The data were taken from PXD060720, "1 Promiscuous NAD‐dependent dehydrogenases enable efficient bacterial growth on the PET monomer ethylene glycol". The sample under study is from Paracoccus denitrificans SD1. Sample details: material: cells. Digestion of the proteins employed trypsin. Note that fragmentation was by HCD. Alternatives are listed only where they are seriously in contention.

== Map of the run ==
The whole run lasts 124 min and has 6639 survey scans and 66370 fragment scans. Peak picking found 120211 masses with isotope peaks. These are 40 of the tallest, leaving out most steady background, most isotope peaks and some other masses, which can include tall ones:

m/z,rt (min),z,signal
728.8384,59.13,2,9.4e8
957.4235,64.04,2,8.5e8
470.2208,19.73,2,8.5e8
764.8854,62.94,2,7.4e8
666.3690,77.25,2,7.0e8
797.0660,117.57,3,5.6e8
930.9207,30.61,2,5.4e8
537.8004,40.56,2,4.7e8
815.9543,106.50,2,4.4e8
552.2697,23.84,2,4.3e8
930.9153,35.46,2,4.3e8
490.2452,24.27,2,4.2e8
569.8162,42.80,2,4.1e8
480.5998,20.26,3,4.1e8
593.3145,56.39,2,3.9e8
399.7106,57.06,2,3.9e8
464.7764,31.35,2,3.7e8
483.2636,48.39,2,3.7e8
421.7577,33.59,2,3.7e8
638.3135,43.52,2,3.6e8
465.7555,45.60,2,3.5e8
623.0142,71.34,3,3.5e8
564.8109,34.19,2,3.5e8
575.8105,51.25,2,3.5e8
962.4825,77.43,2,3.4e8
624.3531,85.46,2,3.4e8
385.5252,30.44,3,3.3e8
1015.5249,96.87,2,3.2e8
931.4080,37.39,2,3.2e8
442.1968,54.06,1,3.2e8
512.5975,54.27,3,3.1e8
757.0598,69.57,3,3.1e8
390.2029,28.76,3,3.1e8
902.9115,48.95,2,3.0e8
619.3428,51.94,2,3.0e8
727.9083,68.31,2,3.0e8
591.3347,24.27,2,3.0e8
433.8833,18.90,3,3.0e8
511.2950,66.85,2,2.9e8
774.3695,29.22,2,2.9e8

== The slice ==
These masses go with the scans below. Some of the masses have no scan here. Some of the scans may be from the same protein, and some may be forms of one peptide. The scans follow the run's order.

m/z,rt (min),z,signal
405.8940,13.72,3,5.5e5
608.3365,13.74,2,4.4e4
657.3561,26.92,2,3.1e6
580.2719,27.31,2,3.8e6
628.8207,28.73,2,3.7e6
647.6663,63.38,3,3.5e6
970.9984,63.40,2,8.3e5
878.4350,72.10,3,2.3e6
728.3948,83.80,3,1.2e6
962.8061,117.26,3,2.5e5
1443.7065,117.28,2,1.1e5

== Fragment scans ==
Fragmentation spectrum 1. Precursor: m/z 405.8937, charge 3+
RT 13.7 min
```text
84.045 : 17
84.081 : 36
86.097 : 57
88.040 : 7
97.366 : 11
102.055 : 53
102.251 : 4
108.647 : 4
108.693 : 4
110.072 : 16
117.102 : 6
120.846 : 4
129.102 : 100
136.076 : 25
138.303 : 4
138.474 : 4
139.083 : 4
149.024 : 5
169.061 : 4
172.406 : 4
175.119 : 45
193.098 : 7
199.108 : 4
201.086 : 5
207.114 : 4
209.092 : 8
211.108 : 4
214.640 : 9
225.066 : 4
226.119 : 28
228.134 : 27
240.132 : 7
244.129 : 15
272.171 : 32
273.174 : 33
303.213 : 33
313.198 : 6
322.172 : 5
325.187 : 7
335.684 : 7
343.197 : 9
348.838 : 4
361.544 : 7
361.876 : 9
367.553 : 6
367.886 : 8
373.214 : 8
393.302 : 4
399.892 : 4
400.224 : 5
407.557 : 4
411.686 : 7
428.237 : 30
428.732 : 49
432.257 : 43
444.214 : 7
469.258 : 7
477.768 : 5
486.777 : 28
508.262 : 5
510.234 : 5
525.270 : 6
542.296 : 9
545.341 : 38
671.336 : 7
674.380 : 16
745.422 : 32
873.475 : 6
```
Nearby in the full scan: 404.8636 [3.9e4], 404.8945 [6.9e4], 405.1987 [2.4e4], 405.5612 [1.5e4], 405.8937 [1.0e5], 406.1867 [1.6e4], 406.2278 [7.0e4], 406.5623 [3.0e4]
Matched peaks:
m/z 84.05: immonium E-H2O
m/z 84.08: immonium K-NH3
m/z 86.10: immonium L/I
m/z 88.04: a1
m/z 102.06: immonium E
m/z 175.12: y1
m/z 201.09: internal AE
m/z 226.12: b2-H2O
m/z 228.13: internal VQ
m/z 244.13: b2
m/z 273.17: y4(2+)
m/z 303.21: y2
m/z 325.19: b3-H2O
m/z 343.20: b3
m/z 367.55: y9(3+)
m/z 373.21: y6(2+)
m/z 399.89: parent-H2O(3+)
m/z 400.22: parent-NH3(3+)
m/z 428.24: y7-H2O(2+)
m/z 428.73: y7-NH3(2+)
m/z 432.26: y3
m/z 477.77: y8-H2O(2+)
m/z 486.78: y8(2+)
m/z 525.27: b5-NH3
m/z 542.30: b5
m/z 545.34: y4
m/z 671.34: b6
m/z 674.38: y5
m/z 745.42: y6
m/z 873.48: y7
Leading candidate: DKVQAEIEKR
Reliability: high
Protein: Parvulin-like PPIase (Pden_2598, A1B591)

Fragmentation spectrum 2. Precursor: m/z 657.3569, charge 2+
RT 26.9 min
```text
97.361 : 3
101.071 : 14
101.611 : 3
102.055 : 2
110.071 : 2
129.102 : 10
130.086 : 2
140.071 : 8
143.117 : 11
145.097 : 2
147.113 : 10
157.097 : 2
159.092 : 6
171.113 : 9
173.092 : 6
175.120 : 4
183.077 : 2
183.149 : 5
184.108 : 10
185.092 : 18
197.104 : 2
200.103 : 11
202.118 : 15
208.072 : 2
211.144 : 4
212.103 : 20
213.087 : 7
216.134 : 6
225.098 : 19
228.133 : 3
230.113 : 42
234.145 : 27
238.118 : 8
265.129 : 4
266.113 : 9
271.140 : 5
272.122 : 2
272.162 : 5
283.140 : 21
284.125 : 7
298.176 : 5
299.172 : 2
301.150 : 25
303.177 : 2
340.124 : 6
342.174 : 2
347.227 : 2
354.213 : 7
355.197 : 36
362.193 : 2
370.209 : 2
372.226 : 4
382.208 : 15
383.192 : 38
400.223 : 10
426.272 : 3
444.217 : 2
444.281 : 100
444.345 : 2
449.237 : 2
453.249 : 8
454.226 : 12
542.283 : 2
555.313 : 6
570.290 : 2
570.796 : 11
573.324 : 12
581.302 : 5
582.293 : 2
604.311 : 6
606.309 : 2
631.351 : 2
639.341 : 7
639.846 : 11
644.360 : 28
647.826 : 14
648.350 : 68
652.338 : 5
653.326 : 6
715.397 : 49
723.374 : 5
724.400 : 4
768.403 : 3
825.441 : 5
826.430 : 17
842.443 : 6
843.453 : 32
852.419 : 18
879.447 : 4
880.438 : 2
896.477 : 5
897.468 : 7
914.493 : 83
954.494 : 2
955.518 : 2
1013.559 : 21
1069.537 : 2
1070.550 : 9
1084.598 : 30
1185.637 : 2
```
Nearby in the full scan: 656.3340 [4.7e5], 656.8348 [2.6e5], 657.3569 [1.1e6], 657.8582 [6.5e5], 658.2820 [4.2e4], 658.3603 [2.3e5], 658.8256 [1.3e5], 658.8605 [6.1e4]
Matched peaks:
m/z 101.07: a1
m/z 102.06: immonium E
m/z 129.10: y1-H2O
m/z 130.09: y1-NH3
m/z 143.12: internal AV-CO
m/z 145.10: internal TA-CO
m/z 147.11: y1
m/z 171.11: internal AV
m/z 173.09: internal TA
m/z 183.15: internal PL-CO
m/z 200.10: internal AQ
m/z 202.12: a2
m/z 211.14: internal PL
m/z 212.10: b2-H2O
m/z 213.09: b2-NH3
m/z 216.13: y2-H2O
m/z 230.11: b2
m/z 234.15: y2
m/z 271.14: internal AQA
m/z 272.12: internal AAE
m/z 272.16: internal TAV
m/z 283.14: b3-H2O
m/z 284.13: b3-NH3
m/z 298.18: internal PLS
m/z 299.17: internal VAQ
m/z 301.15: b3
m/z 342.17: internal AQAA
m/z 347.23: y3
m/z 370.21: internal AVAQ
m/z 372.23: a4
m/z 382.21: b4-H2O
m/z 383.19: b4-NH3
m/z 400.22: b4
m/z 426.27: y4-H2O
m/z 444.28: y4
m/z 449.24: y9-NH3(2+)
m/z 453.25: b5-H2O
m/z 454.23: b5-NH3
m/z 555.31: y5-H2O
m/z 573.32: y5
m/z 581.30: b6-H2O
m/z 582.29: b6-NH3
m/z 644.36: y6
m/z 648.35: parent-H2O(2+)
m/z 652.34: b7-H2O
m/z 653.33: b7-NH3
m/z 715.40: y7
m/z 723.37: b8-H2O
m/z 825.44: y8-H2O
m/z 826.43: y8-NH3
m/z 843.45: y8
m/z 852.42: b9-H2O
m/z 896.48: y9-H2O
m/z 897.47: y9-NH3
m/z 914.49: y9
m/z 1013.56: y10
m/z 1084.60: y11
m/z 1185.64: y12
Leading candidate: QTAVAQAAEPLSK
Reliability: high
Protein: Parvulin-like PPIase (Pden_2598, A1B591)

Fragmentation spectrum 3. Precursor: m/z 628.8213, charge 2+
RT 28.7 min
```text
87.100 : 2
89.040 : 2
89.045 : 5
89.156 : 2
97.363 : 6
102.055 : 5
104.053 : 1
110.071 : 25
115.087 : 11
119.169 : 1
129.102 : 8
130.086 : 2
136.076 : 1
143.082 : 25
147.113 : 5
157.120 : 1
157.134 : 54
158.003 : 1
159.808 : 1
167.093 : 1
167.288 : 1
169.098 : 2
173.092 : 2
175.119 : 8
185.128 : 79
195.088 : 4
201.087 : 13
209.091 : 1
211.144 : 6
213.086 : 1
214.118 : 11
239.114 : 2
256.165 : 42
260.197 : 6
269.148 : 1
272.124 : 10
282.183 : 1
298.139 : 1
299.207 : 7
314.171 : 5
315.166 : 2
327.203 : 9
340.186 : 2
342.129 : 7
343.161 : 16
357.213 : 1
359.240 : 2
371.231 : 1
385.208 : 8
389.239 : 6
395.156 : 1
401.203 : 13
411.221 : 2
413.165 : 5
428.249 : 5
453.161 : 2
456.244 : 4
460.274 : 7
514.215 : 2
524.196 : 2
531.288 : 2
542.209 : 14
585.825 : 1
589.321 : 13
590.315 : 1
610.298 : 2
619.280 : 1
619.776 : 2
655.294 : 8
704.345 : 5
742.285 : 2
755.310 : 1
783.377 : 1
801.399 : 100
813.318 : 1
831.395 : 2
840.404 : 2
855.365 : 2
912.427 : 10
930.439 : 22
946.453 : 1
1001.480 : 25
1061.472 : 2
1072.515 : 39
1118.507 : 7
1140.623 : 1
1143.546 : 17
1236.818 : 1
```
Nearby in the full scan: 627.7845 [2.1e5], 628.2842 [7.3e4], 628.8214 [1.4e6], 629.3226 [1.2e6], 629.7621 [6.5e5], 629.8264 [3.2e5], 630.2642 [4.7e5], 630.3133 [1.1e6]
Matched peaks:
m/z 102.06: immonium E
m/z 115.09: internal AA-CO
m/z 129.10: y1-H2O
m/z 130.09: y1-NH3
m/z 143.08: internal AA
m/z 147.11: y1
m/z 157.13: a2
m/z 173.09: internal AE-CO
m/z 185.13: b2
m/z 201.09: internal AE
m/z 213.09: internal PD
m/z 214.12: internal AAA
m/z 256.17: b3
m/z 260.20: y2
m/z 272.12: internal AAE
m/z 298.14: internal AEP
m/z 299.21: a4
m/z 314.17: internal AEL
m/z 327.20: b4
m/z 342.13: internal EPD
m/z 343.16: internal AAAE
m/z 371.23: y3-H2O
m/z 389.24: y3
m/z 401.20: y7(2+)
m/z 413.17: internal AEPD
m/z 428.25: a5
m/z 456.24: b5
m/z 460.27: y4
m/z 542.21: internal PDEAE
m/z 589.32: y5
m/z 655.29: internal PDEAEL
m/z 704.35: y6
m/z 801.40: y7
m/z 912.43: y8-H2O
m/z 930.44: y8
m/z 1001.48: y9
m/z 1072.52: y10
m/z 1143.55: y11
Leading candidate: IAAAEPDEAELK
Reliability: high
Protein: Parvulin-like PPIase (Pden_2598, A1B591)

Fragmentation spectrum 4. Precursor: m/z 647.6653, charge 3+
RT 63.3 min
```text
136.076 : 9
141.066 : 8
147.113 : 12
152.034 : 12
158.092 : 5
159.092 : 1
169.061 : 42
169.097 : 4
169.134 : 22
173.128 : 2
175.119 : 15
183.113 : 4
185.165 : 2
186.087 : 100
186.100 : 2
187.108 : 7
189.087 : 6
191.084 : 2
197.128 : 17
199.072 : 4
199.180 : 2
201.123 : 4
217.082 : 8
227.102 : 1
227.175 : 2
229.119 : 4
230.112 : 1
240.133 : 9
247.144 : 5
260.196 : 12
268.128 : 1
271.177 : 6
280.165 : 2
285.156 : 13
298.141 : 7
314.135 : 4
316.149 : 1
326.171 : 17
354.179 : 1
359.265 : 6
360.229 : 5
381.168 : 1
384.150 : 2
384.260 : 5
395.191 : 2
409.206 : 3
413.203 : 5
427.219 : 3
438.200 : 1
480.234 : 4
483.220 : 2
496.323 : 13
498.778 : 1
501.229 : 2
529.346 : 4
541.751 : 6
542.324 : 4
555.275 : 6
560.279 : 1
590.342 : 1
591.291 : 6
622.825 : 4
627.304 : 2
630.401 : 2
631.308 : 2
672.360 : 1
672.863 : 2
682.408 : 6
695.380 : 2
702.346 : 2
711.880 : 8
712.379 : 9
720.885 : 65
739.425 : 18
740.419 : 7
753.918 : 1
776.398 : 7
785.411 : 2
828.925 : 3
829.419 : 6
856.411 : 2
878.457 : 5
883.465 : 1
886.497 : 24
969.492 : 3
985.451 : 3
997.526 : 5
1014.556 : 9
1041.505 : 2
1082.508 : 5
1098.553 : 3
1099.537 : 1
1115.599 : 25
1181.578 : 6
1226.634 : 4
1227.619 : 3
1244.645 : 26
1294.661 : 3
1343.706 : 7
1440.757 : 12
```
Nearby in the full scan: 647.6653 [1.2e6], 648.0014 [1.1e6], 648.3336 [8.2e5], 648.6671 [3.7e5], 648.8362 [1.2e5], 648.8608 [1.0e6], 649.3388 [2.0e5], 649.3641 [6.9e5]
Matched peaks:
m/z 147.11: y1
m/z 158.09: a2
m/z 159.09: immonium W
m/z 169.06: b2-NH3
m/z 169.10: internal VS-H2O
m/z 169.13: internal PV-CO
m/z 186.09: b2
m/z 187.11: internal VS
m/z 189.09: internal SE-CO
m/z 197.13: internal PV
m/z 199.07: internal SE-H2O
m/z 201.12: internal VE-CO
m/z 217.08: internal SE
m/z 227.10: internal EP
m/z 229.12: internal VE
m/z 230.11: internal TQ
m/z 260.20: y2
m/z 268.13: b3-NH3
m/z 285.16: b3
m/z 298.14: internal VSE-H2O
m/z 314.14: internal SEP
m/z 316.15: internal VSE
m/z 326.17: internal EPV
m/z 354.18: b4-H2O
m/z 359.27: y3
m/z 381.17: internal GWH
m/z 413.20: internal VSEP
m/z 427.22: internal PVET
m/z 480.23: internal GWHV
m/z 483.22: b5-H2O
m/z 496.32: y4
m/z 501.23: b5
m/z 555.28: internal PVETQ
m/z 622.83: y10(2+)
m/z 672.36: y11(2+)
m/z 672.86: y11(2+) isotope
m/z 682.41: y5
m/z 702.35: internal PVETQF
m/z 711.88: y12-H2O(2+)
m/z 712.38: y12-NH3(2+)
m/z 720.89: y12(2+)
m/z 739.43: y6
m/z 776.40: y13-H2O(2+)
m/z 785.41: y13(2+)
m/z 828.93: y14(2+)
m/z 829.42: y14(2+) isotope
m/z 878.46: y15(2+)
m/z 886.50: y7
m/z 997.53: y8-NH3
m/z 1014.56: y8
m/z 1115.60: y9
m/z 1226.63: y10-H2O
m/z 1227.62: y10-NH3
m/z 1244.65: y10
m/z 1343.71: y11
m/z 1440.76: y12
Leading candidate: GQVSEPVETQFGWHVIK
Reliability: high
Protein: Parvulin-like PPIase (Pden_2598, A1B591)

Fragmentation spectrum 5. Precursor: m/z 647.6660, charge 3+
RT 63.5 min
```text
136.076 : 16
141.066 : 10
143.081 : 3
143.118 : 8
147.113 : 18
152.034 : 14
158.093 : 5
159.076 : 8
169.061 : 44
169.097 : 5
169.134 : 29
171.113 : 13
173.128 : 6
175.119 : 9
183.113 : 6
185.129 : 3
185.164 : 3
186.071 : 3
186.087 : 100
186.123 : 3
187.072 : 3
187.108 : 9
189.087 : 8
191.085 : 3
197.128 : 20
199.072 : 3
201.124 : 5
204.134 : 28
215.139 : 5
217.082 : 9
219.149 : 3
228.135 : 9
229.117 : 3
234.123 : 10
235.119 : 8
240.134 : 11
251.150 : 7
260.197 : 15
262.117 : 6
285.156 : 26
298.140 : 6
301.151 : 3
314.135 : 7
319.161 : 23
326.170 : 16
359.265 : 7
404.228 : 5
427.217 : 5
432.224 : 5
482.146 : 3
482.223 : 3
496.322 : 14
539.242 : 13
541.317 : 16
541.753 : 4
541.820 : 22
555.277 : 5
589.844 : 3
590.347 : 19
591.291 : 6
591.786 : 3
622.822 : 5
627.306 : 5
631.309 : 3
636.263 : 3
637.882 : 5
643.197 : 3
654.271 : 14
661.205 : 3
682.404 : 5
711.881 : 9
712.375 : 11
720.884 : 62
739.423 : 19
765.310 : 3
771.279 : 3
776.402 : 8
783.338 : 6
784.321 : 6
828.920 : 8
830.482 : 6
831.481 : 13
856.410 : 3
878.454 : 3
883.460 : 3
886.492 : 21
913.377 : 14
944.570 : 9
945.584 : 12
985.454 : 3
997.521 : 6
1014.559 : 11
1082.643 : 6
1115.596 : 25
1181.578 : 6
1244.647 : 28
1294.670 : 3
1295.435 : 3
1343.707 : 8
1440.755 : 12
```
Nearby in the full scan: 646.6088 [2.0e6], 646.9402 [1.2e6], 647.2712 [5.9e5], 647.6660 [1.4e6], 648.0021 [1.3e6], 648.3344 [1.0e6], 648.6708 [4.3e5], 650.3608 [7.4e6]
The same precursor as scan 4 and at about the same time. Recurring here: that scan's y9, y10, y10(2+), y11, y12, y12(2+), y14(2+) and y15(2+).
Matched peaks:
m/z 147.11: y1
m/z 158.09: a2
m/z 169.06: b2-NH3
m/z 169.10: internal VS-H2O
m/z 169.13: internal PV-CO
m/z 186.09: b2
m/z 187.11: internal VS
m/z 189.09: internal SE-CO
m/z 197.13: internal PV
m/z 199.07: internal SE-H2O
m/z 201.12: internal VE-CO
m/z 217.08: internal SE
m/z 228.14: internal QV
m/z 229.12: internal VE
m/z 260.20: y2
m/z 285.16: b3
m/z 314.14: internal SEP
m/z 326.17: internal EPV
m/z 359.27: y3
m/z 427.22: internal PVET
m/z 496.32: y4
m/z 555.28: internal PVETQ
m/z 622.82: y10(2+)
m/z 682.40: y5
m/z 711.88: y12-H2O(2+)
m/z 712.38: y12-NH3(2+)
m/z 720.88: y12(2+)
m/z 739.42: y6
m/z 776.40: y13-H2O(2+)
m/z 828.92: y14(2+)
m/z 878.45: y15(2+)
m/z 886.49: y7
m/z 997.52: y8-NH3
m/z 1014.56: y8
m/z 1115.60: y9
m/z 1244.65: y10
m/z 1343.71: y11
m/z 1440.76: y12
Leading candidate: GQVSEPVETQFGWHVIK
Reliability: high
Protein: Parvulin-like PPIase (Pden_2598, A1B591)

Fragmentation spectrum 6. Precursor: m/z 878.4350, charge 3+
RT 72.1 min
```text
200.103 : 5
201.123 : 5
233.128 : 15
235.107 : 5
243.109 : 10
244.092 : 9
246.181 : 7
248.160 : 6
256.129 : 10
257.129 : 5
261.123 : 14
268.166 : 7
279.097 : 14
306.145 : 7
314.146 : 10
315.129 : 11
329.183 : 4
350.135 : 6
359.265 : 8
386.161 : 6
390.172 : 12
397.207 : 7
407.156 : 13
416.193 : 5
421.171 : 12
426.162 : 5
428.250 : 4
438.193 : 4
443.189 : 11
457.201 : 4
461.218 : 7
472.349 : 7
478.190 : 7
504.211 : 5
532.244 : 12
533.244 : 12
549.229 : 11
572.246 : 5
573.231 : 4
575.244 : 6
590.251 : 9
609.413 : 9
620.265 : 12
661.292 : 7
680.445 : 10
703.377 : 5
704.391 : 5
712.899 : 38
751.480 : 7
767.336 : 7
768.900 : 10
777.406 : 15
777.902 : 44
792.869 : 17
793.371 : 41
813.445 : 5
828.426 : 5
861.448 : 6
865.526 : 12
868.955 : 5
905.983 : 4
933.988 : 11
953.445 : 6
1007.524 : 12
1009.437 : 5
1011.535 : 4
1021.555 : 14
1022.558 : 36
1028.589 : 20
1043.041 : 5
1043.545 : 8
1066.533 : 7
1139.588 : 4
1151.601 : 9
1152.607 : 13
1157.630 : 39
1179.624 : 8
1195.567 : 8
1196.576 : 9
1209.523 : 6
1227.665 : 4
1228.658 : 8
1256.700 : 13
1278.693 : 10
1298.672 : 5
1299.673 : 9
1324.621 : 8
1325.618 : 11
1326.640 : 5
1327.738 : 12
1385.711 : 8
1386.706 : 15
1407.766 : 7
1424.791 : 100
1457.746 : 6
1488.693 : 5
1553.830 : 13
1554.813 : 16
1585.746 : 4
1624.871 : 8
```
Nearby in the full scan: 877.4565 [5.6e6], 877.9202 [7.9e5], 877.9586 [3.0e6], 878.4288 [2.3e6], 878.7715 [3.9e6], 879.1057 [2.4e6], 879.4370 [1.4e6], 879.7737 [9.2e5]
Matched peaks:
m/z 243.11: internal GGQ
m/z 246.18: y2
m/z 306.15: b3
m/z 314.15: internal GGQA
m/z 315.13: internal DQA
m/z 350.14: internal AYD
m/z 359.27: y3
m/z 397.21: internal EPAV
m/z 407.16: internal YDQ
m/z 421.17: b4
m/z 472.35: y4
m/z 478.19: internal AYDQ
m/z 549.23: b5
m/z 609.41: y5
m/z 620.27: b6
m/z 680.45: y6
m/z 704.39: y13-NH3(2+)
m/z 712.90: y13(2+)
m/z 751.48: y7
m/z 767.34: b7
m/z 768.90: y14-NH3(2+)
m/z 865.53: y8
m/z 933.99: y18(2+)
m/z 1007.52: y19(2+)
m/z 1009.44: b10
m/z 1028.59: y9
m/z 1043.04: y20(2+)
m/z 1043.55: y20(2+) isotope
m/z 1157.63: y10
m/z 1209.52: b12
m/z 1256.70: y11
m/z 1327.74: y12
m/z 1407.77: y13-NH3
m/z 1424.79: y13
m/z 1553.83: y14
m/z 1624.87: y15
Leading candidate: AAYDQAFGGQAEPAVEYNAAHILVK
Reliability: high
Protein: Parvulin-like PPIase (Pden_2598, A1B591)
Probably mixed in: GIPYEGNYSAWLEQK, charge 2, m/z 877.92; its peaks: b3 268.17, y5 703.38, y7 861.45, y10 1195.57, y11 1324.62

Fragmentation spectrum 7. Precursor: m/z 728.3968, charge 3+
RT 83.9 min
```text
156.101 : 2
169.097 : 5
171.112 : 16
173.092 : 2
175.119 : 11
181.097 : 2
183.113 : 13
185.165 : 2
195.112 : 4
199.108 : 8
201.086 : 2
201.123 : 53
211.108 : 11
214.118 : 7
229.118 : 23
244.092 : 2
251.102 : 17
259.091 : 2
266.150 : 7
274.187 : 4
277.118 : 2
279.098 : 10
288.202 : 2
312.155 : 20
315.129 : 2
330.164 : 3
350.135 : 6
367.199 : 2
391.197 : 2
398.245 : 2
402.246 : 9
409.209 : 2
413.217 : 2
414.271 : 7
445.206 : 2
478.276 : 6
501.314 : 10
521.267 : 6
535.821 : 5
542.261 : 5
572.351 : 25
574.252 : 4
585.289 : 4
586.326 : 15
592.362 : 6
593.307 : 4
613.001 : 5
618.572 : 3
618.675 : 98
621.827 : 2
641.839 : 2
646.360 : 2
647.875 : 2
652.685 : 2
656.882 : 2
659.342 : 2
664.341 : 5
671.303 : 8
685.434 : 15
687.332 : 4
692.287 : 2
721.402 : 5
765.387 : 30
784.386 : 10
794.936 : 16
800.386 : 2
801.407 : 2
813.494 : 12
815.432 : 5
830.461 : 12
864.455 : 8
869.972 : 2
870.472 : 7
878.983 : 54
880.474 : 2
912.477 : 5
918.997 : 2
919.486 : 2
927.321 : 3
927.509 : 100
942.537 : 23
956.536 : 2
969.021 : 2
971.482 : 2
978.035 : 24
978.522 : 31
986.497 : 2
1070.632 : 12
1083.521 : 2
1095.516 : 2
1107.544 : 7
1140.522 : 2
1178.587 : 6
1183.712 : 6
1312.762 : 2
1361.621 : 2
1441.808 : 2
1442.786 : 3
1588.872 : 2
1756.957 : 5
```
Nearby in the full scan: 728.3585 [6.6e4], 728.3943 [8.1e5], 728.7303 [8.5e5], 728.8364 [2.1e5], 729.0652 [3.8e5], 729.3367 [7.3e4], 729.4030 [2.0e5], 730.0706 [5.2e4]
Matched peaks:
m/z 169.10: internal PA
m/z 171.11: internal AV
m/z 175.12: y1
m/z 181.10: internal TP-H2O
m/z 195.11: internal PP
m/z 199.11: internal TP
m/z 201.12: a2
m/z 211.11: b2-H2O
m/z 229.12: b2
m/z 259.09: internal EE
m/z 266.15: internal PPA
m/z 274.19: y2
m/z 277.12: internal FE
m/z 312.16: b3-H2O
m/z 330.16: b3
m/z 367.20: internal TPPA
m/z 402.25: y3
m/z 409.21: b4-H2O
m/z 413.22: internal PPAF
m/z 445.21: internal PAFE
m/z 501.31: y4
m/z 535.82: y9(2+)
m/z 542.26: internal PPAFE
m/z 572.35: y5
m/z 574.25: internal PAFEE
m/z 592.36: y10(2+)
m/z 618.68: y16(3+)
m/z 647.88: y11-H2O(2+)
m/z 656.88: y11(2+)
m/z 671.30: internal PPAFEE
m/z 685.43: y6
m/z 687.33: internal PAFEEI
m/z 721.40: y12(2+)
m/z 794.94: y13(2+)
m/z 813.49: y7
m/z 830.46: y14(2+)
m/z 869.97: y15-H2O(2+)
m/z 870.47: y15-NH3(2+)
m/z 878.98: y15(2+)
m/z 919.00: y16-NH3(2+)
m/z 927.51: y16(2+)
m/z 942.54: y8
m/z 969.02: y17-H2O(2+)
m/z 978.04: y17(2+)
m/z 1070.63: y9
m/z 1183.71: y10
m/z 1312.76: y11
m/z 1441.81: y12
m/z 1588.87: y13
m/z 1756.96: y15
Leading candidate: EVTPPAFEEIKEQLAVQVR
Reliability: high
Protein: Parvulin-like PPIase (Pden_2598, A1B591)

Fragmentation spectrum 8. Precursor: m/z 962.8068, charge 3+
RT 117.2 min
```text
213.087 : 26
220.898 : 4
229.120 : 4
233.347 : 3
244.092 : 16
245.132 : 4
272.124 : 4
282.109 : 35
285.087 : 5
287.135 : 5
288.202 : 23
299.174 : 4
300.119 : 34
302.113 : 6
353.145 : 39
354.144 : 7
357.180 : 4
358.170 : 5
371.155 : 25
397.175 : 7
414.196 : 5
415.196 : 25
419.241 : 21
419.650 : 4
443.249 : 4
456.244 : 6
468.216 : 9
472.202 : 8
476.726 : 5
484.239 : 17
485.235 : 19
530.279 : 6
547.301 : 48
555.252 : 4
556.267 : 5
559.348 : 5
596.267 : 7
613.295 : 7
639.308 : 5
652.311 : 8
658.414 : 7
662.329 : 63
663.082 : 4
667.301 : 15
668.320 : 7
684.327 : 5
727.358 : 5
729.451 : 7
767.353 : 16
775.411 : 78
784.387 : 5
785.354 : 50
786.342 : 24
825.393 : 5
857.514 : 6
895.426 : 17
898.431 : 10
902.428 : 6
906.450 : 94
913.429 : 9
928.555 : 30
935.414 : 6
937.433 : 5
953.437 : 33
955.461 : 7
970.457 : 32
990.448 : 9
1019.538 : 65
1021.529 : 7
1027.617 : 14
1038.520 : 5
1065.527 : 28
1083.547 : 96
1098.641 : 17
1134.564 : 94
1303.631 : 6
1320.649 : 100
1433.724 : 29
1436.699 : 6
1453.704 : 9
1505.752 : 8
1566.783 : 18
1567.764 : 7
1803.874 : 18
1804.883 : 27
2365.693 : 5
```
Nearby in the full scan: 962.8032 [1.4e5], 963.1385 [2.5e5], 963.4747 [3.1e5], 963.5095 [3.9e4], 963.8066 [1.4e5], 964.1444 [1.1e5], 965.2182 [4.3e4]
Matched peaks:
m/z 213.09: internal PD
m/z 229.12: internal LD
m/z 245.13: internal LM
m/z 282.11: internal PDS-H2O
m/z 287.14: internal TQG
m/z 288.20: y2
m/z 299.17: b3
m/z 300.12: internal PDS
m/z 302.11: internal WD
m/z 358.17: internal ATQG
m/z 371.16: internal PDSA
m/z 397.18: b4-NH3
m/z 414.20: b4
m/z 415.20: internal LWD
m/z 419.24: y3
m/z 468.22: b5-NH3
m/z 484.24: internal PDSAL
m/z 485.24: b5
m/z 530.28: y4-NH3
m/z 547.30: y4
m/z 596.27: b6-NH3
m/z 613.30: b6
m/z 652.31: y10-NH3(2+)
m/z 662.33: y5
m/z 667.30: b7-NH3
m/z 684.33: b7
m/z 775.41: y6
m/z 895.43: b9-H2O
m/z 902.43: y15(2+)
m/z 906.45: y7
m/z 913.43: b9
m/z 953.44: b10-NH3
m/z 970.46: b10
m/z 1019.54: y8
m/z 1065.53: b11-H2O
m/z 1083.55: b11
m/z 1134.56: y9
m/z 1303.63: y10-NH3
m/z 1320.65: y10
m/z 1433.72: y11
m/z 1453.70: b15
m/z 1566.78: b16
m/z 1803.87: y15
m/z 1804.88: y15 isotope
Leading candidate: QGLDAQATQGLPDSALWDLMLDQMIR
Reliability: high
Protein: Parvulin-like PPIase (Pden_2598, A1B591)
Probably mixed in: GDAEVTIFDGTGVGLQDLAVAQAVVELAK, charge 3, m/z 962.84; its peaks: b3 244.09, b5 472.20, y5 559.35, y6 658.41, y7 729.45, y10 1027.62

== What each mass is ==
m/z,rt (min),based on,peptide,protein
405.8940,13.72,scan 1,DKVQAEIEKR,Parvulin-like PPIase (A1B591)
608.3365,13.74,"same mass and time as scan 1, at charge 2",DKVQAEIEKR,Parvulin-like PPIase (A1B591)
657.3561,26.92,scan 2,QTAVAQAAEPLSK,Parvulin-like PPIase (A1B591)
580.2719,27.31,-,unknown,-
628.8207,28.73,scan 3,IAAAEPDEAELK,Parvulin-like PPIase (A1B591)
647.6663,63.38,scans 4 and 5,GQVSEPVETQFGWHVIK,Parvulin-like PPIase (A1B591)
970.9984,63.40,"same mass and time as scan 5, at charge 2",GQVSEPVETQFGWHVIK,Parvulin-like PPIase (A1B591)
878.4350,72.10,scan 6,AAYDQAFGGQAEPAVEYNAAHILVK,Parvulin-like PPIase (A1B591)
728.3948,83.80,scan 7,EVTPPAFEEIKEQLAVQVR,Parvulin-like PPIase (A1B591)
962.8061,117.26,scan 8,QGLDAQATQGLPDSALWDLMLDQMIR,Parvulin-like PPIase (A1B591)
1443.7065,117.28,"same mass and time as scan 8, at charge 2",QGLDAQATQGLPDSALWDLMLDQMIR,Parvulin-like PPIase (A1B591)

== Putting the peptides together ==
- Scans 1, 2, 3, 4, 5, 6, 7 and 8: 7 peptides of Parvulin-like PPIase (Pden_2598, A1B591). These scans cover residues 48-86, 108-144, 203-219, 225-243 and 245-254 of its 279 residues.